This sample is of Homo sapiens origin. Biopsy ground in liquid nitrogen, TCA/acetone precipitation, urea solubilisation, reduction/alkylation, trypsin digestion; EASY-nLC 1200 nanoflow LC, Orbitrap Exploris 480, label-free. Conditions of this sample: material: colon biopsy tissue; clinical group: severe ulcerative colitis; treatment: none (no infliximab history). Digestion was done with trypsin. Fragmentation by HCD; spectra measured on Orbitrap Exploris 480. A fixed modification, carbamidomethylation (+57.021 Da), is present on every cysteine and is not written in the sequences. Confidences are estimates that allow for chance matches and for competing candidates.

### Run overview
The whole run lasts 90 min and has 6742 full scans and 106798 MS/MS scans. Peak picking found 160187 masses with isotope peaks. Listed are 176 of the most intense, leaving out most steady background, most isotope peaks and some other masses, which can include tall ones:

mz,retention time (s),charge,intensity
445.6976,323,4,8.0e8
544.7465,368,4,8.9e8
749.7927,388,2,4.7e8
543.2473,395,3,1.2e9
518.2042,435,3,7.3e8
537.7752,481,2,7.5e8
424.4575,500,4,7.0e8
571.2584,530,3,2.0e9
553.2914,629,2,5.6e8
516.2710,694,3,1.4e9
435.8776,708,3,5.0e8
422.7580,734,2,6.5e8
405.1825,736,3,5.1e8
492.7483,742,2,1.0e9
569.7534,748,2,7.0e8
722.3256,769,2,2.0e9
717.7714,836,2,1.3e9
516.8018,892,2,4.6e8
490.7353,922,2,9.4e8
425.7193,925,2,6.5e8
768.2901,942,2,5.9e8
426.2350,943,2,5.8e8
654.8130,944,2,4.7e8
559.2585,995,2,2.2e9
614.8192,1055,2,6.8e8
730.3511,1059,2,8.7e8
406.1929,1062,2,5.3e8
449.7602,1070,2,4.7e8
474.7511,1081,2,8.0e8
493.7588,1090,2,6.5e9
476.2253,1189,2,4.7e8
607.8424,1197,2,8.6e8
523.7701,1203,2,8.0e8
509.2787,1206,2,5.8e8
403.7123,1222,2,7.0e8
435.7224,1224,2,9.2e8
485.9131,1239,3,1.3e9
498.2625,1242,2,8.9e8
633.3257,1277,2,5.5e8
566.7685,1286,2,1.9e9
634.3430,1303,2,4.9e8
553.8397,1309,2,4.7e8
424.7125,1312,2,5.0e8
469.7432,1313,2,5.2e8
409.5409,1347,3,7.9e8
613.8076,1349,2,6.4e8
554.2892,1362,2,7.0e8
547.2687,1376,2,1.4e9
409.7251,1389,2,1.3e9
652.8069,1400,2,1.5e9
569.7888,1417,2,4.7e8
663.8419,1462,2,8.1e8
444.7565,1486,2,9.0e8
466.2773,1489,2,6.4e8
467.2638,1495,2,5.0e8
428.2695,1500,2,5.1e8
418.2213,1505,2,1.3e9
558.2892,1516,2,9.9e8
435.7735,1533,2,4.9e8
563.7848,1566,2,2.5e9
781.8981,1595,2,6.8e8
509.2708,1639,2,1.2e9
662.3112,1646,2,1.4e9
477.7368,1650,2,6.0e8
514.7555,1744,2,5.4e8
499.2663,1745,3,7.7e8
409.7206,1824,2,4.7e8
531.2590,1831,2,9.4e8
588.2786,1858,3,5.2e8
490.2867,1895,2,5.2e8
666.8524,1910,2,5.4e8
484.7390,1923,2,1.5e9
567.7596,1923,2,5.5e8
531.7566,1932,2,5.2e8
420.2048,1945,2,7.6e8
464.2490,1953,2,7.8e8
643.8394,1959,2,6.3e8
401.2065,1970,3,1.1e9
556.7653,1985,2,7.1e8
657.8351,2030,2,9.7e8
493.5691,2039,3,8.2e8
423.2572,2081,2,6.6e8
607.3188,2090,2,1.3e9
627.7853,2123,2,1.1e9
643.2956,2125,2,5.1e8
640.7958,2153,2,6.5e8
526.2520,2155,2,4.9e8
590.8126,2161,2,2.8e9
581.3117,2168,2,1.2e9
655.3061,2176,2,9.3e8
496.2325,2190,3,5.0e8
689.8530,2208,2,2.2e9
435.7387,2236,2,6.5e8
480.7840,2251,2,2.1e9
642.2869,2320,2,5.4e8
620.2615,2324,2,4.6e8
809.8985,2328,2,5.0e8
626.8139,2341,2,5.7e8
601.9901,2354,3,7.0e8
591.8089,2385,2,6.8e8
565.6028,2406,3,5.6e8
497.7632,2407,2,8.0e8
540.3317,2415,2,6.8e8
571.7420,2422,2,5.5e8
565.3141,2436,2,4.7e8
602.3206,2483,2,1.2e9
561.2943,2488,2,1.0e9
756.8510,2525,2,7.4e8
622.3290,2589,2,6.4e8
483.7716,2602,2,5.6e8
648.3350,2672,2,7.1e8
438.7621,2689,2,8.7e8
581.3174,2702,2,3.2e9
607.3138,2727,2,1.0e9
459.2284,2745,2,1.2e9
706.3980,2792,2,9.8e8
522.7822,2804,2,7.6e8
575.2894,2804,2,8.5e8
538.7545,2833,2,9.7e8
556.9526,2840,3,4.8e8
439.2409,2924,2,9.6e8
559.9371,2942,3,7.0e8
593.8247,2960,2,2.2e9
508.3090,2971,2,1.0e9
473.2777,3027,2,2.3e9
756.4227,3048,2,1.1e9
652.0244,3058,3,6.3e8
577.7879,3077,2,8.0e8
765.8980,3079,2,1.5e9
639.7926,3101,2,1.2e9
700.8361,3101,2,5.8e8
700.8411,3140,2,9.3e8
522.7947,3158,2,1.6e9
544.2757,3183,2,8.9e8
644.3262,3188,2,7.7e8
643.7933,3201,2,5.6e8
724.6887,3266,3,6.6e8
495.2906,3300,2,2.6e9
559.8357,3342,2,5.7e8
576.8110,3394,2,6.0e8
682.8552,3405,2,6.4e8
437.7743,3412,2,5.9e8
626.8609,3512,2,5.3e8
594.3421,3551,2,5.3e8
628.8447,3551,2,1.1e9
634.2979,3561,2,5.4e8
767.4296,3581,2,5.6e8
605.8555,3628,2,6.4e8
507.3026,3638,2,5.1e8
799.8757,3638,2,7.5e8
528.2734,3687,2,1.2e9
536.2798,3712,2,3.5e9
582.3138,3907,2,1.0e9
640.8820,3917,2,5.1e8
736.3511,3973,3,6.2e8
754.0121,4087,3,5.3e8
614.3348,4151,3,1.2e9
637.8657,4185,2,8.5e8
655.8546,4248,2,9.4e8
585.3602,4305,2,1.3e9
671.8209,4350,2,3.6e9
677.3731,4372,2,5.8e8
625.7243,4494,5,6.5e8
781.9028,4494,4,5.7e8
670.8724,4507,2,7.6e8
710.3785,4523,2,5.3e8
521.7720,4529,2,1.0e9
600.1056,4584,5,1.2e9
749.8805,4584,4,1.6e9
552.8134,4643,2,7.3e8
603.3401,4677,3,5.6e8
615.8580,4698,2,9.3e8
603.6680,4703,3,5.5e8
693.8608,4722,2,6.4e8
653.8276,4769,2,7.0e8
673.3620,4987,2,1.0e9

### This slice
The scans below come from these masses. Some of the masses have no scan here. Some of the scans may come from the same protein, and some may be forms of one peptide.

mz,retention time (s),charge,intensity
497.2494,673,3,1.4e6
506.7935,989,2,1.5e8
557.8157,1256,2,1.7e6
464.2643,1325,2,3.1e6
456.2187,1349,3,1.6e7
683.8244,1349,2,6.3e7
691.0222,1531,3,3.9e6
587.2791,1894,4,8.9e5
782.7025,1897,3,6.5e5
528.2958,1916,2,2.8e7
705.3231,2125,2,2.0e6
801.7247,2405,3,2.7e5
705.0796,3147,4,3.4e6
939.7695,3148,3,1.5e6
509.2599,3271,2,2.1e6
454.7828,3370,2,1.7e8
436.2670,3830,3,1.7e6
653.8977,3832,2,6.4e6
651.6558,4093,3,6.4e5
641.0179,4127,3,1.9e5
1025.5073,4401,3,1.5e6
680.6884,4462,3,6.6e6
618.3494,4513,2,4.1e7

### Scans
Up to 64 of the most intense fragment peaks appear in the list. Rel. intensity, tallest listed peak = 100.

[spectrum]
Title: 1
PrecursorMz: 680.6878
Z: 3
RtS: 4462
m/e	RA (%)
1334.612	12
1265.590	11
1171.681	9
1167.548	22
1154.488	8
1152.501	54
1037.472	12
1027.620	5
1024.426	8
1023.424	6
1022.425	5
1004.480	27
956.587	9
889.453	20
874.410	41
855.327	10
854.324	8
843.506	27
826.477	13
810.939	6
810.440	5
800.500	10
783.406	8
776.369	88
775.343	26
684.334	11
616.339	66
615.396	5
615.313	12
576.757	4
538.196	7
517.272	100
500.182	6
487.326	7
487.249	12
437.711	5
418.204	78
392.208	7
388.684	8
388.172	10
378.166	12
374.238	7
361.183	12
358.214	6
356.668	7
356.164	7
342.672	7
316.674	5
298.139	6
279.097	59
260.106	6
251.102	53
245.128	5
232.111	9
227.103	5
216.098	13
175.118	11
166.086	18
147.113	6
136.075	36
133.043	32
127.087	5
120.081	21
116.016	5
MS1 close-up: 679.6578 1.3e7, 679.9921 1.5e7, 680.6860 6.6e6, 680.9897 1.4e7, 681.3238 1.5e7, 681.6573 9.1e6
Ions assigned:
b_2: 279.10
a_2: 251.10
imm Y: 136.08
y_7: 843.51
imm F: 120.08
y_7-NH3: 826.48
int. GSA: 216.10
b_3: 378.17
y_11: 1171.68
y_8: 956.59
y_3: 374.24
y_4: 487.33
y_1: 147.11
y_9: 1027.62
ID: DYVSQFEGSALGK[+43.0058]QLNLK [80%]
From: Apolipoprotein A-I (APOA1, P02647), if the peptide is right

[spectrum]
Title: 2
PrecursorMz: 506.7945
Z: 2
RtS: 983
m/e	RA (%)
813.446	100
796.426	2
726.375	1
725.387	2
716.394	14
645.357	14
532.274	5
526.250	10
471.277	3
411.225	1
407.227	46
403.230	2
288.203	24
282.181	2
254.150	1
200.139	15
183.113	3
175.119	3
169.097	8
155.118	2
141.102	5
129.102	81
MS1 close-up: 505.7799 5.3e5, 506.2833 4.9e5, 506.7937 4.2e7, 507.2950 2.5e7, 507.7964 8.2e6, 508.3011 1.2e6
Ions assigned:
y_7: 813.45
y_7 2+: 407.23
y_2: 288.20
b_2: 200.14
y_5: 645.36
y_6: 716.39
int. PALED: 526.25
int. PA: 169.10
int. PA-CO: 141.10
y_4: 532.27
y_8 2+: 471.28
b_2-NH3: 183.11
y_1: 175.12
int. PAL: 282.18
b_7: 725.39
y_3: 403.23
y_7-NH3: 796.43
b_8-NH3 2+: 411.23
ID: AKPALEDLR [99%]
From: Apolipoprotein A-I (APOA1, P02647)

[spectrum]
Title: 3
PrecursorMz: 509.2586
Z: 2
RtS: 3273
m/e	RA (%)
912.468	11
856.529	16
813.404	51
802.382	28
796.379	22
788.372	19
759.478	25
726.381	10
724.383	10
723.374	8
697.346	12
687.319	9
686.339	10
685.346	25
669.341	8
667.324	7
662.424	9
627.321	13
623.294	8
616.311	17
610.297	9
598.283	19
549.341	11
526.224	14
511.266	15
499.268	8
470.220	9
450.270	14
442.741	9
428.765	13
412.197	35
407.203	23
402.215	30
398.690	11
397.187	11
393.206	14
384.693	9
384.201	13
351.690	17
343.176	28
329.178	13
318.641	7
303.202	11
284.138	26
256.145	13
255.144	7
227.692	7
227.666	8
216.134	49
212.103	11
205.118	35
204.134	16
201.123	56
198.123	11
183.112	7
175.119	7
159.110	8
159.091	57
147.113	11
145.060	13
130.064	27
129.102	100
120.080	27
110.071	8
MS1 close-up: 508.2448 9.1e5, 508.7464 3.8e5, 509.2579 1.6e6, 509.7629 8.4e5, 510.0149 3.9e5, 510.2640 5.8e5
Ions assigned:
imm W: 159.09
b_6: 813.40
b_2: 216.13
y_2: 205.12
int. PWQ: 412.20
b_3: 402.22
b_5 2+: 343.18
y_6: 802.38
b_5: 685.35
b_6 2+: 407.20
b_6-NH3: 796.38
y_5: 616.31
int. PWQV: 511.27
b_3-H2O: 384.20
b_7: 912.47
b_6-NH3 2+: 398.69
b_2-H2O: 198.12
int. WPW: 470.22
b_4: 499.27
b_5-H2O: 667.32
ID: SKWPWQVS [99%]
From: Tryptase beta-2 (TPSB2, P20231) (or a close relative)

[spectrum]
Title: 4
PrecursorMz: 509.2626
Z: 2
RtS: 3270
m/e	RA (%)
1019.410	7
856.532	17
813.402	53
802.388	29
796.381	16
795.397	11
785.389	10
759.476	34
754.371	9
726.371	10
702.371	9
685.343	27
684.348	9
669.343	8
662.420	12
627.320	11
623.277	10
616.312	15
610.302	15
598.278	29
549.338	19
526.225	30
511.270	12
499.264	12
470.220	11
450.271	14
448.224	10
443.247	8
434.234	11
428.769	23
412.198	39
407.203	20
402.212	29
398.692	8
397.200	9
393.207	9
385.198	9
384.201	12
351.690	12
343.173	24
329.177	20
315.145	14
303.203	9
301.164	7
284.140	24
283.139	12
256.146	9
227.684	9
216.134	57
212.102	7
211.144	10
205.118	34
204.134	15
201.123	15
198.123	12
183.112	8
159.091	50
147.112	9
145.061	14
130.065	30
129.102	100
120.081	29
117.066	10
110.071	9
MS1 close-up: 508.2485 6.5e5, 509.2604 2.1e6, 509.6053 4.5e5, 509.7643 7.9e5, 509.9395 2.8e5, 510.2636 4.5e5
Same precursor as scan 3 and at about the same time. The peaks in common include scan 3's b_4, b_5, b_5 2+, b_6, b_6 2+, y_2, y_5 and y_6.
Ions assigned:
b_2: 216.13
b_6: 813.40
imm W: 159.09
int. PWQ: 412.20
y_2: 205.12
b_3: 402.21
int. WPWQ: 598.28
y_6: 802.39
b_5: 685.34
b_5 2+: 343.17
b_6 2+: 407.20
b_6-NH3: 796.38
y_5: 616.31
b_2-H2O: 198.12
b_3-H2O: 384.20
b_4: 499.26
int. WPW: 470.22
b_6-H2O: 795.40
b_7-NH3 2+: 448.22
b_6-NH3 2+: 398.69
ID: SKWPWQVS [95%]
From: Tryptase beta-2 (TPSB2, P20231) (or a close relative)

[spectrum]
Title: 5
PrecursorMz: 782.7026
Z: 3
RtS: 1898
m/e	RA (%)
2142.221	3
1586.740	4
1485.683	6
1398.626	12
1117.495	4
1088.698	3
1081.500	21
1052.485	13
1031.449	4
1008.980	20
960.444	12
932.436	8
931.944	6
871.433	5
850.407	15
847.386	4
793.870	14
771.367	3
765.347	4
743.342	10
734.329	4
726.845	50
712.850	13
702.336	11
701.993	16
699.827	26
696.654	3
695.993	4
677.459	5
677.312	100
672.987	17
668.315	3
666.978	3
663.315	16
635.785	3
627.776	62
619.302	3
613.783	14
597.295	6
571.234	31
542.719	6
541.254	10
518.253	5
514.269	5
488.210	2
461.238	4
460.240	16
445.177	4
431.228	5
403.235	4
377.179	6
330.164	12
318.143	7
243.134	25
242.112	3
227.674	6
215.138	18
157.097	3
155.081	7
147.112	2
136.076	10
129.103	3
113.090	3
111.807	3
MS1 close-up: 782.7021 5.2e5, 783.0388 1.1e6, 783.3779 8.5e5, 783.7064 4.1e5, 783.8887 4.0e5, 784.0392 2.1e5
Ions assigned:
y_12 2+: 699.83
b_2: 243.13
y_9: 1081.50
y_18 2+: 1008.98
a_2: 215.14
y_18 3+: 672.99
y_4: 460.24
y_19 3+: 701.99
y_15 2+: 850.41
b_15 2+: 793.87
y_10-H2O 2+: 613.78
y_19 2+: 1052.49
b_3: 330.16
y_17 2+: 960.44
y_12: 1398.63
y_9 2+: 541.25
y_13 2+: 743.34
imm Y: 136.08
int. PGY: 318.14
y_16 2+: 931.94
y_5: 597.30
y_13: 1485.68
int. PGYL: 431.23
y_7: 847.39
y_13-H2O 2+: 734.33
b_15: 1586.74
int. SPG: 242.11
int. PGYLTS: 619.30
y_1-H2O: 129.10
y_1: 147.11
ID: IESPGYLTSPGYPHSYHPSEK [99%]
From: Neuropilin-1 (NRP1, O14786)

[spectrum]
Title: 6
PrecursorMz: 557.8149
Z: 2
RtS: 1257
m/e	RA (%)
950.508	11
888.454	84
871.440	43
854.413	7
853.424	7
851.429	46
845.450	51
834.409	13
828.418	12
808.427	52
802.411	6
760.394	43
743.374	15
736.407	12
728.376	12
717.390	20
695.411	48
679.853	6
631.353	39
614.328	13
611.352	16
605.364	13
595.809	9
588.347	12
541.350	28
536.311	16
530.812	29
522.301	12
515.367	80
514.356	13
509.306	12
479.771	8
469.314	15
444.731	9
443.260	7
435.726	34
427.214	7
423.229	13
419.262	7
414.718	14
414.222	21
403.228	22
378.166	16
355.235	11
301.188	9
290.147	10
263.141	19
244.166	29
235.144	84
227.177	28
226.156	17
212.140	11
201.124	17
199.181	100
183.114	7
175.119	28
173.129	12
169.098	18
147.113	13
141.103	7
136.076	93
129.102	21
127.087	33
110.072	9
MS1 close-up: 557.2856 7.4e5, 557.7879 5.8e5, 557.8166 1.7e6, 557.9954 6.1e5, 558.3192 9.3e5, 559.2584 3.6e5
Ions assigned:
a_2: 199.18
y_7: 888.45
y_6: 760.39
y_5: 631.35
y_7-H2O 2+: 435.73
y_1: 175.12
b_2: 227.18
y_3: 403.23
y_6-NH3: 743.37
y_5-NH3: 614.33
b_3: 355.24
y_2: 290.15
y_7 2+: 444.73
ID: LIQEGK[+43.0058]LDR [90%]
From: NADH dehydrogenase [ubiquinone] 1 beta subcomplex subunit 4 (NDUFB4, O95168)

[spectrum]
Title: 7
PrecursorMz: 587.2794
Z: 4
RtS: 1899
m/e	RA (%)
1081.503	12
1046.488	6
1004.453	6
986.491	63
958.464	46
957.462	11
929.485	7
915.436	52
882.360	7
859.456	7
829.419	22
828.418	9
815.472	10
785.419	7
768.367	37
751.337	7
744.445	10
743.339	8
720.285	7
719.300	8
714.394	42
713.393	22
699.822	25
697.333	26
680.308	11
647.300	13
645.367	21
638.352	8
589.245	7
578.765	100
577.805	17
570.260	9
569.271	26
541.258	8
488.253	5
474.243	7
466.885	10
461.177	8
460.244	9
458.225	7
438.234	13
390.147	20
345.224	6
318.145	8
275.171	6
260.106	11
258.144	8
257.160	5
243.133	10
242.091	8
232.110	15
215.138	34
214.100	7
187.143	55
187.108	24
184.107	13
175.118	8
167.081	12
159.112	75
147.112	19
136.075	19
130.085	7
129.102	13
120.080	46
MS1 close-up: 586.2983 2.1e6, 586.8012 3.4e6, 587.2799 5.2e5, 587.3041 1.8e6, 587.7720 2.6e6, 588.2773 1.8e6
Same neutral mass as scan 5, in a different charge state and at about the same time. Shared peaks include scan 5's b_2, y_1, y_4, y_9, y_9 2+, y_12 2+ and y_13 2+.
Ions assigned:
a_2: 215.14
y_12 2+: 699.82
imm Y: 136.08
y_1: 147.11
y_1-H2O: 129.10
b_6: 647.30
y_9: 1081.50
y_12 3+: 466.89
b_2: 243.13
y_4: 460.24
y_13 2+: 743.34
y_2-H2O: 258.14
y_9 2+: 541.26
y_1-NH3: 130.09
ID: IESPGYLTSPGYPHSYHPSEK [90%]
From: Neuropilin-1 (NRP1, O14786)

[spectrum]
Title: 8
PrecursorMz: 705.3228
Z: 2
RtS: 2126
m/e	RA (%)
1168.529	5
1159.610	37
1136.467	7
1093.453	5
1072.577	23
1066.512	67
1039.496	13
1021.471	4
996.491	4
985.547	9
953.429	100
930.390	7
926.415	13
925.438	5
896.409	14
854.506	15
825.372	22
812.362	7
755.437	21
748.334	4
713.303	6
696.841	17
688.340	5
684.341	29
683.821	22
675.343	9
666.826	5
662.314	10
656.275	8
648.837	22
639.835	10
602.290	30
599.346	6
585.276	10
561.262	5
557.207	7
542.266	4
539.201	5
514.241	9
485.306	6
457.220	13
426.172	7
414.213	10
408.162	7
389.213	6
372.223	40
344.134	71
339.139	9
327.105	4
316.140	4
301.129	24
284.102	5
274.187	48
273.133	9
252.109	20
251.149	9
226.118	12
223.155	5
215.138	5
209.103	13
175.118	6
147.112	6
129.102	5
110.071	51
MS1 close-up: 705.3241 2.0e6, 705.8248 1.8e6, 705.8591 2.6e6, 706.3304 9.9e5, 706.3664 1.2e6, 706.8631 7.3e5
Ions assigned:
y_9: 953.43
b_2: 344.13
y_10: 1066.51
imm H: 110.07
y_2: 274.19
y_11 2+: 602.29
y_7: 825.37
y_8: 896.41
b_3: 457.22
y_6: 662.31
b_5: 585.28
int. HL: 251.15
b_4: 514.24
b_10: 1136.47
y_3: 389.21
y_1: 175.12
int. HL-CO: 223.16
y_5: 561.26
a_2: 316.14
b_6: 748.33
ID: [+43.0058]-YHLGAYTGDDVR [85%]
From: Tryptase beta-2 (TPSB2, P20231) (or a close relative)

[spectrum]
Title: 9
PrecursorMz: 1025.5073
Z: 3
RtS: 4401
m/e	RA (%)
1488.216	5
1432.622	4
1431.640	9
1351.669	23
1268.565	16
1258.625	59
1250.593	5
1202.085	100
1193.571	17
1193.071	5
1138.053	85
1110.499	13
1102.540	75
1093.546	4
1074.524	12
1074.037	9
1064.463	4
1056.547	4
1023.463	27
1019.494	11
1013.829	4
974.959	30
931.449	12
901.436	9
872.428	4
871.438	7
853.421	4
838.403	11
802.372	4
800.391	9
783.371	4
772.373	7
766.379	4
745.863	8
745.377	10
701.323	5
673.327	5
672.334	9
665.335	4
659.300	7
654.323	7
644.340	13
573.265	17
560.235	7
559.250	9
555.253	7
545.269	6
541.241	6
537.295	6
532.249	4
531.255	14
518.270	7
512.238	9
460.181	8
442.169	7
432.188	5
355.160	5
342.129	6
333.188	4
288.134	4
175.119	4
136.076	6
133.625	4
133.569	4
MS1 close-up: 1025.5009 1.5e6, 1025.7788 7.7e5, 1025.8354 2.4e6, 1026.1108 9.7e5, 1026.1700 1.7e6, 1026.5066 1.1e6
Ions assigned:
y_22 2+: 1202.09
y_21 2+: 1138.05
y_20 2+: 1102.54
y_23 2+: 1258.63
y_17 2+: 974.96
y_24 2+: 1351.67
y_22-NH3 2+: 1193.57
a_5: 531.26
a_6: 644.34
y_16 2+: 931.45
y_15 2+: 838.40
p-H2O 3+: 1019.49
y_13 2+: 745.38
b_7: 800.39
b_5: 559.25
b_6: 672.33
y_19 2+: 1074.04
int. N[+0.9840]GTW: 460.18
b_8: 871.44
b_6-H2O: 654.32
b_5-H2O: 541.24
y_9 2+: 537.30
imm Y: 136.08
b_4-H2O: 355.16
y_22-H2O 2+: 1193.07
y_27 2+: 1488.22
y_9-NH3: 1056.55
y_20-H2O 2+: 1093.55
b_8-H2O: 853.42
int. TW: 288.13
y_1: 175.12
b_7-NH3: 783.37
ID: VN[+0.9840]GTWLQAGVVSWGEGCAQPNRPGIYTR [85%]
From: Tryptase beta-2 (TPSB2, P20231) (or a close relative)

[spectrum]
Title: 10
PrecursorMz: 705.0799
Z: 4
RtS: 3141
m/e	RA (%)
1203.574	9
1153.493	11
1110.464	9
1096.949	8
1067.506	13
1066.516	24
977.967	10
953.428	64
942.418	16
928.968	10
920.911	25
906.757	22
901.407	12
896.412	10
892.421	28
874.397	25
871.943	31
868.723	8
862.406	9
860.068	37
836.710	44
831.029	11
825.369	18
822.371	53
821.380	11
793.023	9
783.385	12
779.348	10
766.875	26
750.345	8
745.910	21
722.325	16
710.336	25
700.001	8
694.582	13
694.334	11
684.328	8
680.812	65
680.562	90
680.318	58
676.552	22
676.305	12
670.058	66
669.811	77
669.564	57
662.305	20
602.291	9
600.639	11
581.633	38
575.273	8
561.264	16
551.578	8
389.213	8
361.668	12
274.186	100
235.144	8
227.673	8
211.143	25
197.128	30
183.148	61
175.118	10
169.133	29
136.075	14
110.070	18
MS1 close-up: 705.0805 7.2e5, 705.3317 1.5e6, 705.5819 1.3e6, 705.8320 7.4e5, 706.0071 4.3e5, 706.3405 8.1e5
Relative to scan 8, the neutral mass is about 1407.66 Da heavier. Recurring here: scan 8's y_3, y_5, y_6, y_7, y_8, y_9, y_10 and y_11 2+.
Ions assigned:
y_2: 274.19
y_9: 953.43
y_23 4+: 680.32
y_21 3+: 836.71
b_2: 197.13
a_2: 169.13
y_22 3+: 874.40
y_10: 1066.52
y_23 3+: 906.76
y_6: 662.31
y_7: 825.37
imm H: 110.07
y_5: 561.26
int. PIMENH: 722.33
y_16 2+: 942.42
imm Y: 136.08
y_18 2+: 1067.51
y_8: 896.41
y_1: 175.12
y_11: 1203.57
y_15 2+: 862.41
y_20 3+: 793.02
y_11 2+: 602.29
y_3: 389.21
b_6: 684.33
y_15 3+: 575.27
ID: VPIMENHICDAK[+43.0058]YHLGAYTGDDVR [55%]
From: Tryptase beta-2 (TPSB2, P20231) (or a close relative), if the peptide is right

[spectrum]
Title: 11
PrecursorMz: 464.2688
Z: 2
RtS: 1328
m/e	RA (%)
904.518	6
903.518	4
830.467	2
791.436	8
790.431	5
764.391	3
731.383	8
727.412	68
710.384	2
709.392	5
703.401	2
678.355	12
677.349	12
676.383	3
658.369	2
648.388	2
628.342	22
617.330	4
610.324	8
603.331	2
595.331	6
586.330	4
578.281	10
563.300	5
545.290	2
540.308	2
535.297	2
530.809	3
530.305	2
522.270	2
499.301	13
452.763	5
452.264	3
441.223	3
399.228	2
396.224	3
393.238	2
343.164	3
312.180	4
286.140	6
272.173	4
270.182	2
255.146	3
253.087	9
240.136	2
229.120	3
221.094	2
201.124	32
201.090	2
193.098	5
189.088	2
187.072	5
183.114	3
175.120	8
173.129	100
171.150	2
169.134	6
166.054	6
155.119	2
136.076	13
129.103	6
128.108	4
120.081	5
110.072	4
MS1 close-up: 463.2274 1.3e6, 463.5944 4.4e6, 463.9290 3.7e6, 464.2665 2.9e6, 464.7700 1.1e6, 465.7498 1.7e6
Ions assigned:
a_2: 173.13
y_6: 727.41
b_2: 201.12
y_5: 628.34
y_4: 499.30
y_1: 175.12
y_2: 272.17
y_2-NH3: 255.15
int. VE: 229.12
b_2-H2O: 183.11
int. VEN: 343.16
y_6-NH3: 710.38
ID: TVVENLPR [99%]
From: E3 ubiquitin-protein ligase RNF181 (RNF181, Q9P0P0)
Probably co-isolated: TVEGVLIVHEHR, charge 3, m/z 463.59; its peaks: y_2 312.18, y_3 441.22, y_4 578.28, y_5 677.35, y_6 790.43, y_7 903.52

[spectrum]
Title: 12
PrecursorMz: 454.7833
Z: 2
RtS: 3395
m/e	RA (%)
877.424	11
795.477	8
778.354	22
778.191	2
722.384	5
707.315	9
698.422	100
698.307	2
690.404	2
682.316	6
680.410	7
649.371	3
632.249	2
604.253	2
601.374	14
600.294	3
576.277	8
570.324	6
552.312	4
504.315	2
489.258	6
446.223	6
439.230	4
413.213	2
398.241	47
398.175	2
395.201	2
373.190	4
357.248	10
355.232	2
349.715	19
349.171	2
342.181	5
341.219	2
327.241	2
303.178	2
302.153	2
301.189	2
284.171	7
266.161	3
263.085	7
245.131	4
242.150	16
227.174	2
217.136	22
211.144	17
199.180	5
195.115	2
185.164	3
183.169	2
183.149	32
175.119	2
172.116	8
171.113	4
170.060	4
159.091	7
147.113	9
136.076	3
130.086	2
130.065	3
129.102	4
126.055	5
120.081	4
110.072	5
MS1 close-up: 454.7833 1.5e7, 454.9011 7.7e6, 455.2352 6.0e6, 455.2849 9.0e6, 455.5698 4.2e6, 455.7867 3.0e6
Ions assigned:
y_6: 698.42
y_7 2+: 398.24
a_2: 183.15
y_6 2+: 349.72
b_2: 211.14
y_5: 601.37
y_3: 357.25
y_1: 147.11
y_7: 795.48
int. PPF: 342.18
y_1-H2O: 129.10
int. PPPF: 439.23
b_5: 552.31
imm F: 120.08
b_6: 649.37
y_1-NH3: 130.09
y_5 2+: 301.19
y_4: 504.32
ID: LPPPFPLK [99%]
From: Tryptase beta-2 (TPSB2, P20231) (or a close relative)

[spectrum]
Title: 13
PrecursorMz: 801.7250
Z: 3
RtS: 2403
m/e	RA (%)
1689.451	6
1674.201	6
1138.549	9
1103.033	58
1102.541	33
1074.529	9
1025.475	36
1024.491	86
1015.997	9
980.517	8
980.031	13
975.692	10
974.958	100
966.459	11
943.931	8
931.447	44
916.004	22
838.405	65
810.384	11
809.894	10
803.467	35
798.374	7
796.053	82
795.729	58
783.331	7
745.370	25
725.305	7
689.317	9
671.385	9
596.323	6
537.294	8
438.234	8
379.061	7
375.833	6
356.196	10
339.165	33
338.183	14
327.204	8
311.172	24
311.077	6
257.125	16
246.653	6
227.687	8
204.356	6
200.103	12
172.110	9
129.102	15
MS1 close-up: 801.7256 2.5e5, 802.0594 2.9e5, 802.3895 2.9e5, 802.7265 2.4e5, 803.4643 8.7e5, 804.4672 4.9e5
Relative to scan 9, the neutral mass is about 671.35 Da lighter. Shared peaks include that scan's y_9 2+, y_13 2+, y_15 2+, y_16 2+, y_17 2+ and y_20 2+.
Ions assigned:
y_17 2+: 974.96
y_18 2+: 1024.49
p-NH3 3+: 796.05
y_15 2+: 838.41
p-H2O 3+: 795.73
y_20 2+ isotope: 1103.03
y_16 2+: 931.45
y_20 2+: 1102.54
b_4-NH3: 339.17
y_13 2+: 745.37
b_3: 257.13
b_4-H2O: 338.18
b_2: 200.10
y_17-NH3 2+: 966.46
y_14 2+: 809.89
b_4: 356.20
a_2: 172.11
y_9 2+: 537.29
int. AGVV: 327.20
b_5-NH3: 438.23
ID: QAGVVSWGEGCAQPNRPGIYTR [90%]
From: Tryptase beta-2 (TPSB2, P20231) (or a close relative)

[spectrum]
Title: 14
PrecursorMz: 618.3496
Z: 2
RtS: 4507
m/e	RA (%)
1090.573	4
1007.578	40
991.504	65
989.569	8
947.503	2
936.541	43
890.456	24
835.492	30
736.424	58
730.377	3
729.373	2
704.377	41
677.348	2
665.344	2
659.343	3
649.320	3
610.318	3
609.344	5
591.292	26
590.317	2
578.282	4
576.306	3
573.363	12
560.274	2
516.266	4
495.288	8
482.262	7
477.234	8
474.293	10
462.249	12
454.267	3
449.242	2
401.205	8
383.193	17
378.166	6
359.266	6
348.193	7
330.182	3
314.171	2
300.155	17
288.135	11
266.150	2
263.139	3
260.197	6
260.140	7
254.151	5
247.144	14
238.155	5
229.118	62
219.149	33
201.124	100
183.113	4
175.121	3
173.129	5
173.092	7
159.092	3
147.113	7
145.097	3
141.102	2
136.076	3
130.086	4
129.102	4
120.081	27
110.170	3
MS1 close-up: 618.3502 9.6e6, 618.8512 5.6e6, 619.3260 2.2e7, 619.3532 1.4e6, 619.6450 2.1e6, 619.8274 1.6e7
Ions assigned:
a_2: 201.12
b_2: 229.12
y_6: 736.42
y_8: 936.54
y_9: 1007.58
y_7: 835.49
b_4-H2O: 383.19
b_3: 300.16
y_5: 573.36
y_4: 474.29
b_4: 401.21
y_9-H2O 2+: 495.29
int. VYVD: 477.23
y_9-H2O: 989.57
y_1: 147.11
b_5-H2O: 482.26
int. AT: 173.09
y_3: 359.27
int. YVD: 378.17
y_2: 260.20
p-H2O 2+: 609.34
y_1-H2O: 129.10
y_1-NH3: 130.09
int. VY: 263.14
int. AT-CO: 145.10
imm Y: 136.08
int. VDV: 314.17
ID: DLATVYVDVLK [99%]
From: Apolipoprotein A-I (APOA1, P02647)
Probably co-isolated: FVTWIEGVMR, charge 2, m/z 619.33; its peaks: b_2 247.14, b_3 348.19, y_4 462.25, y_5 591.29, y_6 704.38, y_7 890.46, y_8 991.50, y_9 1090.57

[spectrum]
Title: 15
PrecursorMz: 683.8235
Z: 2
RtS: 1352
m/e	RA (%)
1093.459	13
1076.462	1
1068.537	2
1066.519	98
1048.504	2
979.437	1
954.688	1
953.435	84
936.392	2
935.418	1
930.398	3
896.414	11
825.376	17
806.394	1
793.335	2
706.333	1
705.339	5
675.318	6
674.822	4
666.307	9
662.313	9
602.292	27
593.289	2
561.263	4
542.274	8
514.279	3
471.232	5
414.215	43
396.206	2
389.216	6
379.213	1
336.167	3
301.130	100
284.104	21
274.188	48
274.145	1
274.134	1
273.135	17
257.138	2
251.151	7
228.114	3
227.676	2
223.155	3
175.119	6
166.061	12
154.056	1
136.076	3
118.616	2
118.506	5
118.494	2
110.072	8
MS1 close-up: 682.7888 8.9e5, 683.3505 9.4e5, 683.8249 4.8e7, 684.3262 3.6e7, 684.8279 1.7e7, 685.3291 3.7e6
Compared with scan 8, this peptide measures about 43.00 Da lighter. Recurring here: scan 8's y_3, y_5, y_6, y_7, y_8, y_9, y_10 and y_11 2+. Shifted by that mass: that scan's b_2 to 301.13, b_3 to 414.22, b_4 to 471.23, b_5 to 542.27, b_6 to 705.34.
Ions assigned:
b_2: 301.13
y_10: 1066.52
y_9: 953.44
y_2: 274.19
b_3: 414.22
y_11 2+: 602.29
a_2: 273.14
y_7: 825.38
b_10: 1093.46
y_8: 896.41
y_6: 662.31
b_5: 542.27
imm H: 110.07
int. HL: 251.15
y_3: 389.22
y_1: 175.12
p-NH3 2+: 675.32
b_6: 705.34
b_4: 471.23
p-H2O 2+: 674.82
y_5: 561.26
int. HL-CO: 223.16
a_5: 514.28
imm Y: 136.08
y_11-H2O 2+: 593.29
b_3-H2O: 396.21
y_10-H2O: 1048.50
y_9-H2O: 935.42
ID: YHLGAYTGDDVR [99%]
From: Tryptase beta-2 (TPSB2, P20231) (or a close relative)

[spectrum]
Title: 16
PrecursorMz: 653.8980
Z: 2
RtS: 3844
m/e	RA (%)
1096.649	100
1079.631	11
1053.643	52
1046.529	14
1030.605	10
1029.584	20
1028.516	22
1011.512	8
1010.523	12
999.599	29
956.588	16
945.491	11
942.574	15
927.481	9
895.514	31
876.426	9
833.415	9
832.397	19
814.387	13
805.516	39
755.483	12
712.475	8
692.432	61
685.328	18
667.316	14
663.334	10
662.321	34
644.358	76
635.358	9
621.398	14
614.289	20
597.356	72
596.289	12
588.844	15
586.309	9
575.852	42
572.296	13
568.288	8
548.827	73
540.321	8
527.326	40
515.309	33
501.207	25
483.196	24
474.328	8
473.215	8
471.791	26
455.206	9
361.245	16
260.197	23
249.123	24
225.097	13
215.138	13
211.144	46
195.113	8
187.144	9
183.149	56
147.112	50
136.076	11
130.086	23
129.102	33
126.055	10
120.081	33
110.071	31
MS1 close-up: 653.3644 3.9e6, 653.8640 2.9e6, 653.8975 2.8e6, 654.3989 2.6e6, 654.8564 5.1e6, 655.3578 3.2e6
Compared with scan 12, the neutral mass is about 398.23 Da heavier. Recurring here: that scan's b_2 and y_1. Shifted by that mass, divided by the ion's charge: scan 12's y_3 to 755.48 (y_6 here), y_5 to 999.60 (y_8 here), y_6 to 1096.65 (y_9 here), y_6 2+ to 548.83 (y_9 2+ here), y_7 2+ to 597.36 (y_10 2+ here).
Ions assigned:
y_9: 1096.65
y_9 2+: 548.83
y_10 2+: 597.36
a_2: 183.15
y_1: 147.11
b_2: 211.14
y_4-H2O: 527.33
imm F: 120.08
y_1-H2O: 129.10
y_8: 999.60
y_1-NH3: 130.09
y_10-NH3 2+: 588.84
y_6: 755.48
y_9-NH3: 1079.63
y_9-NH3 2+: 540.32
ID: LPPPFPLK[+43.0058]QVK [85%]
From: Tryptase beta-2 (TPSB2, P20231) (or a close relative)

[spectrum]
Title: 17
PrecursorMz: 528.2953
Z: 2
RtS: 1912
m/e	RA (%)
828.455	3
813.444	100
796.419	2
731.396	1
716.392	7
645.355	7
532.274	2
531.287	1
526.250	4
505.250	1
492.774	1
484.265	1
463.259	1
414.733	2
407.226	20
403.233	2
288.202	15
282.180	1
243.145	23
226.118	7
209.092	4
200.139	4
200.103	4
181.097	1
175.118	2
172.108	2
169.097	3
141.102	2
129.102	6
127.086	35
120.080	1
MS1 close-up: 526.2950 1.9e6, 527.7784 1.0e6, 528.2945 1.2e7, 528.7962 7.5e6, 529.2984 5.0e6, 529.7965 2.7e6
Against scan 2, the neutral mass is about 43.00 Da heavier. Shared peaks include that scan's y_1, y_2, y_3, y_4, y_5, y_6, y_7 and y_7 2+. Shifted by that mass, divided by the ion's charge: scan 2's b_2 to 243.15, y_8 2+ to 492.77.
Ions assigned:
y_7: 813.44
b_2: 243.15
y_7 2+: 407.23
y_2: 288.20
y_5: 645.36
y_6: 716.39
b_2-NH3: 226.12
int. PALED: 526.25
int. PA: 169.10
y_4: 532.27
y_1: 175.12
int. PA-CO: 141.10
y_7-NH3: 796.42
y_3: 403.23
int. PAL: 282.18
y_8-NH3 2+: 484.27
y_8 2+: 492.77
ID: AK[+43.0058]PALEDLR [90%]
From: Apolipoprotein A-I (APOA1, P02647)

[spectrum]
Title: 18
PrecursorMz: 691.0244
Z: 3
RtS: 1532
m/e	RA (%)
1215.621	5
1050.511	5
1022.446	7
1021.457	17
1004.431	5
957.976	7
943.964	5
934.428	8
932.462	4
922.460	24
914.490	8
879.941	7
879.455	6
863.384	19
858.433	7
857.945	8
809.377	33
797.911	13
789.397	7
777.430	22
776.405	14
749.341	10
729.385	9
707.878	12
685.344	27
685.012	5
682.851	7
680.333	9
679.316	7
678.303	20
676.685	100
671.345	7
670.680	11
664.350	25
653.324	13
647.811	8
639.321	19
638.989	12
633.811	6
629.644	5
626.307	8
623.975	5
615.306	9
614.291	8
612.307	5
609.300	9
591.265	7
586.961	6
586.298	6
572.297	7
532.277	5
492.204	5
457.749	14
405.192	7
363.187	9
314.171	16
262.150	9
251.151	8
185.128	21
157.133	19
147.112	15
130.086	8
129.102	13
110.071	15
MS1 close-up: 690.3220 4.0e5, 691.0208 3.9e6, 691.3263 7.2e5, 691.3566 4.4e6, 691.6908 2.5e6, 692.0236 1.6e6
Ions assigned:
y_6: 664.35
y_7: 777.43
b_2: 185.13
a_2: 157.13
b_3: 314.17
imm H: 110.07
y_1: 147.11
y_8 2+: 457.75
y_14 2+: 797.91
y_1-H2O: 129.10
y_17 3+: 653.32
y_3: 363.19
y_13 2+: 729.39
y_1-NH3: 130.09
y_8: 914.49
b_5: 614.29
b_11 2+: 647.81
a_5: 586.30
y_16 3+: 629.64
y_16 2+: 943.96
p-H2O 3+: 685.01
y_11: 1215.62
ID: LAEYHAK[+43.0058]ATEHLSTLSEK [80%]
From: Apolipoprotein A-I (APOA1, P02647), if the peptide is right

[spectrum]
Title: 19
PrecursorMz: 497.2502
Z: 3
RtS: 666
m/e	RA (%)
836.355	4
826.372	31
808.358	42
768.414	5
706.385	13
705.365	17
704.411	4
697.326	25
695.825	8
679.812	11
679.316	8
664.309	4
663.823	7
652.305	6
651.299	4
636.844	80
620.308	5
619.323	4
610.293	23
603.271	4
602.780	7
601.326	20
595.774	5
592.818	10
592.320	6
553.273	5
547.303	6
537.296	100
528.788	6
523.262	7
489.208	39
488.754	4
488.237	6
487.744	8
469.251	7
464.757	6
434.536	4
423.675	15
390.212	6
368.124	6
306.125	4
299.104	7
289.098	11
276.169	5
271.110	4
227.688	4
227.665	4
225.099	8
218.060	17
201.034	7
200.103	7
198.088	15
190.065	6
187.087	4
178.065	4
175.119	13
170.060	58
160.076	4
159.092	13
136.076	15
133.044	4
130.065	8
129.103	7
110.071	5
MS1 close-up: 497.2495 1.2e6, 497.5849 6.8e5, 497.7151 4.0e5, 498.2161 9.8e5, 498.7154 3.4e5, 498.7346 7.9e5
Ions assigned:
y_9 2+: 537.30
y_11 2+: 636.84
y_10 2+: 601.33
b_2: 218.06
imm Y: 136.08
y_6: 706.39
y_1: 175.12
b_3: 289.10
y_10-NH3 2+: 592.82
a_2: 190.07
y_9-NH3 2+: 528.79
y_2: 276.17
imm C(cam): 133.04
ID: GCAQPNRPGIYTR [99%]
From: Tryptase beta-2 (TPSB2, P20231) (or a close relative)

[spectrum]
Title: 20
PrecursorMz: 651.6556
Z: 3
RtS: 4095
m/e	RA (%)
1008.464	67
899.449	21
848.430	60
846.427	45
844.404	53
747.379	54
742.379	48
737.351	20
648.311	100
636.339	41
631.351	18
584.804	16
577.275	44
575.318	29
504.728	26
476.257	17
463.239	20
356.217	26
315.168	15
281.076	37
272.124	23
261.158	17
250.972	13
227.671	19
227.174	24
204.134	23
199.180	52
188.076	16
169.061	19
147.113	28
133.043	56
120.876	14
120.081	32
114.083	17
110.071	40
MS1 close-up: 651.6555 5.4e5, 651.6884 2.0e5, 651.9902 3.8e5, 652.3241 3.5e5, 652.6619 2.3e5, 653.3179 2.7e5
Ions assigned:
y_6: 648.31
y_9: 1008.46
y_8: 848.43
imm C(cam): 133.04
y_7: 747.38
b_8: 846.43
y_5: 577.28
imm F: 120.08
b_5: 575.32
y_1: 147.11
y_9 2+: 504.73
int. VDG: 272.12
y_2: 204.13
y_14-H2O 2+: 737.35
y_4: 463.24
int. FL: 261.16
b_3: 315.17
ID: VSQFLVDGVCTVANCVGK [99%]
From: Spartin (SPART, Q8N0X7)

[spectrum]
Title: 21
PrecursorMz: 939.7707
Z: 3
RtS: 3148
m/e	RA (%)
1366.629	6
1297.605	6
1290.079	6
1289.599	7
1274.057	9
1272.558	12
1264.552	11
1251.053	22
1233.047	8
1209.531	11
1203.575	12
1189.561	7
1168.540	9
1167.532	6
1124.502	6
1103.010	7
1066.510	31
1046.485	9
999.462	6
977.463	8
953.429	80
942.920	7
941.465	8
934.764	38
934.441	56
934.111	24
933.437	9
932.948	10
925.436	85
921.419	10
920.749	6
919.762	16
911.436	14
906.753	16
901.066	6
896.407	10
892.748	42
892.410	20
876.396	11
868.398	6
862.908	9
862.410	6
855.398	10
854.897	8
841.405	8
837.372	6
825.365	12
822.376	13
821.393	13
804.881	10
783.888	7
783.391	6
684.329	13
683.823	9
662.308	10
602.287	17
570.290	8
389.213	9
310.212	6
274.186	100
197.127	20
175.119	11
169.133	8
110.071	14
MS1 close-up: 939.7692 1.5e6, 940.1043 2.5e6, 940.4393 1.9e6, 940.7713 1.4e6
Compared with scan 8, the neutral mass is about 1407.66 Da heavier. Recurring here: scan 8's y_2, y_3, y_6, y_7, y_8, y_9, y_10 and y_11 2+.
Ions assigned:
y_2: 274.19
y_9: 953.43
y_10: 1066.51
b_2: 197.13
y_11 2+: 602.29
imm H: 110.07
b_7: 821.39
b_6: 684.33
y_11: 1203.58
b_22 2+: 1272.56
y_7: 825.37
y_1: 175.12
b_14 2+: 876.40
b_10: 1209.53
y_8: 896.41
b_15 2+: 932.95
y_6: 662.31
y_14 2+: 804.88
y_3: 389.21
y_12 2+: 683.82
y_15 2+ isotope: 862.91
a_2: 169.13
b_5: 570.29
b_3: 310.21
y_12: 1366.63
y_19 2+: 1124.50
y_15 2+: 862.41
ID: VPIMENHICDAK[+43.0058]YHLGAYTGDDVR [85%]
From: Tryptase beta-2 (TPSB2, P20231) (or a close relative)

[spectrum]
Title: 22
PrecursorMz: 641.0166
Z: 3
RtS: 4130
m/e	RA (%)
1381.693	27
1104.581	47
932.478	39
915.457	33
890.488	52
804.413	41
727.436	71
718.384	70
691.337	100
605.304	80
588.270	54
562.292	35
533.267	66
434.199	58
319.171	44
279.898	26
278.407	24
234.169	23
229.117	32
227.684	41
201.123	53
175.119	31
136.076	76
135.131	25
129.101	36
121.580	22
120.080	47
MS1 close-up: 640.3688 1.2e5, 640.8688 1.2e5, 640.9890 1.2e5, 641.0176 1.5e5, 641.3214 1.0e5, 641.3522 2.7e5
Ions assigned:
y_5: 605.30
imm Y: 136.08
b_7: 727.44
y_6: 718.38
y_4: 434.20
y_5-NH3: 588.27
int. TV: 201.12
b_8: 890.49
b_10: 1104.58
y_3: 319.17
y_8: 932.48
y_8-NH3: 915.46
int. DL: 229.12
y_1: 175.12
ID: VKDLATVYVDVLK[+43.0058]DSGR [90%]
From: Apolipoprotein A-I (APOA1, P02647)

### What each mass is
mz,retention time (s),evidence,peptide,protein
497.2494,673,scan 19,GCAQPNRPGIYTR,TPSB2 (or a close relative)
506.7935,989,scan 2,AKPALEDLR,APOA1
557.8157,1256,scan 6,LIQEGK[+43.0058]LDR,NDUFB4
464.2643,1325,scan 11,TVVENLPR,RNF181
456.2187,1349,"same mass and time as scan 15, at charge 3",YHLGAYTGDDVR,TPSB2 (or a close relative)
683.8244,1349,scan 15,YHLGAYTGDDVR,TPSB2 (or a close relative)
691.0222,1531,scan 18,LAEYHAK[+43.0058]ATEHLSTLSEK (uncertain),"APOA1, if the peptide is right"
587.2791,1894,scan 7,IESPGYLTSPGYPHSYHPSEK,NRP1
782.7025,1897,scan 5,IESPGYLTSPGYPHSYHPSEK,NRP1
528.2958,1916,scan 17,AK[+43.0058]PALEDLR,APOA1
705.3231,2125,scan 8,[+43.0058]-YHLGAYTGDDVR,TPSB2 (or a close relative)
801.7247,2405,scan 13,QAGVVSWGEGCAQPNRPGIYTR,TPSB2 (or a close relative)
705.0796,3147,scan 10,VPIMENHICDAK[+43.0058]YHLGAYTGDDVR (uncertain),"TPSB2 (or a close relative), if the peptide is right"
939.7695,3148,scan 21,VPIMENHICDAK[+43.0058]YHLGAYTGDDVR,TPSB2 (or a close relative)
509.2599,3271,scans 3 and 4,SKWPWQVS,TPSB2 (or a close relative)
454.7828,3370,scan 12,LPPPFPLK,TPSB2 (or a close relative)
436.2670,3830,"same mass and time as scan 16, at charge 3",LPPPFPLK[+43.0058]QVK,TPSB2 (or a close relative)
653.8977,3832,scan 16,LPPPFPLK[+43.0058]QVK,TPSB2 (or a close relative)
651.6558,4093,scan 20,VSQFLVDGVCTVANCVGK,SPART
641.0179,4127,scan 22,VKDLATVYVDVLK[+43.0058]DSGR,APOA1
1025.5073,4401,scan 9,VN[+0.9840]GTWLQAGVVSWGEGCAQPNRPGIYTR,TPSB2 (or a close relative)
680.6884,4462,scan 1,DYVSQFEGSALGK[+43.0058]QLNLK (uncertain),"APOA1, if the peptide is right"
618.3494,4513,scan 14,DLATVYVDVLK,APOA1

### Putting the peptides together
- Scans 2, 14, 17 and 22: 3 peptides of Apolipoprotein A-I (APOA1, P02647). These scans cover residues 35-51 and 231-239 of its 267 residues. Scans 1 and 18 may belong here too.
- Scans 3, 4, 8, 9, 12, 13, 15, 16, 19 and 21: 8 peptides of Tryptase beta-2 (TPSB2, P20231). These scans cover residues 40-47, 169-203 and 232-259 of its 275 residues. Each could also come from a close relative. Scan 10 may belong here too.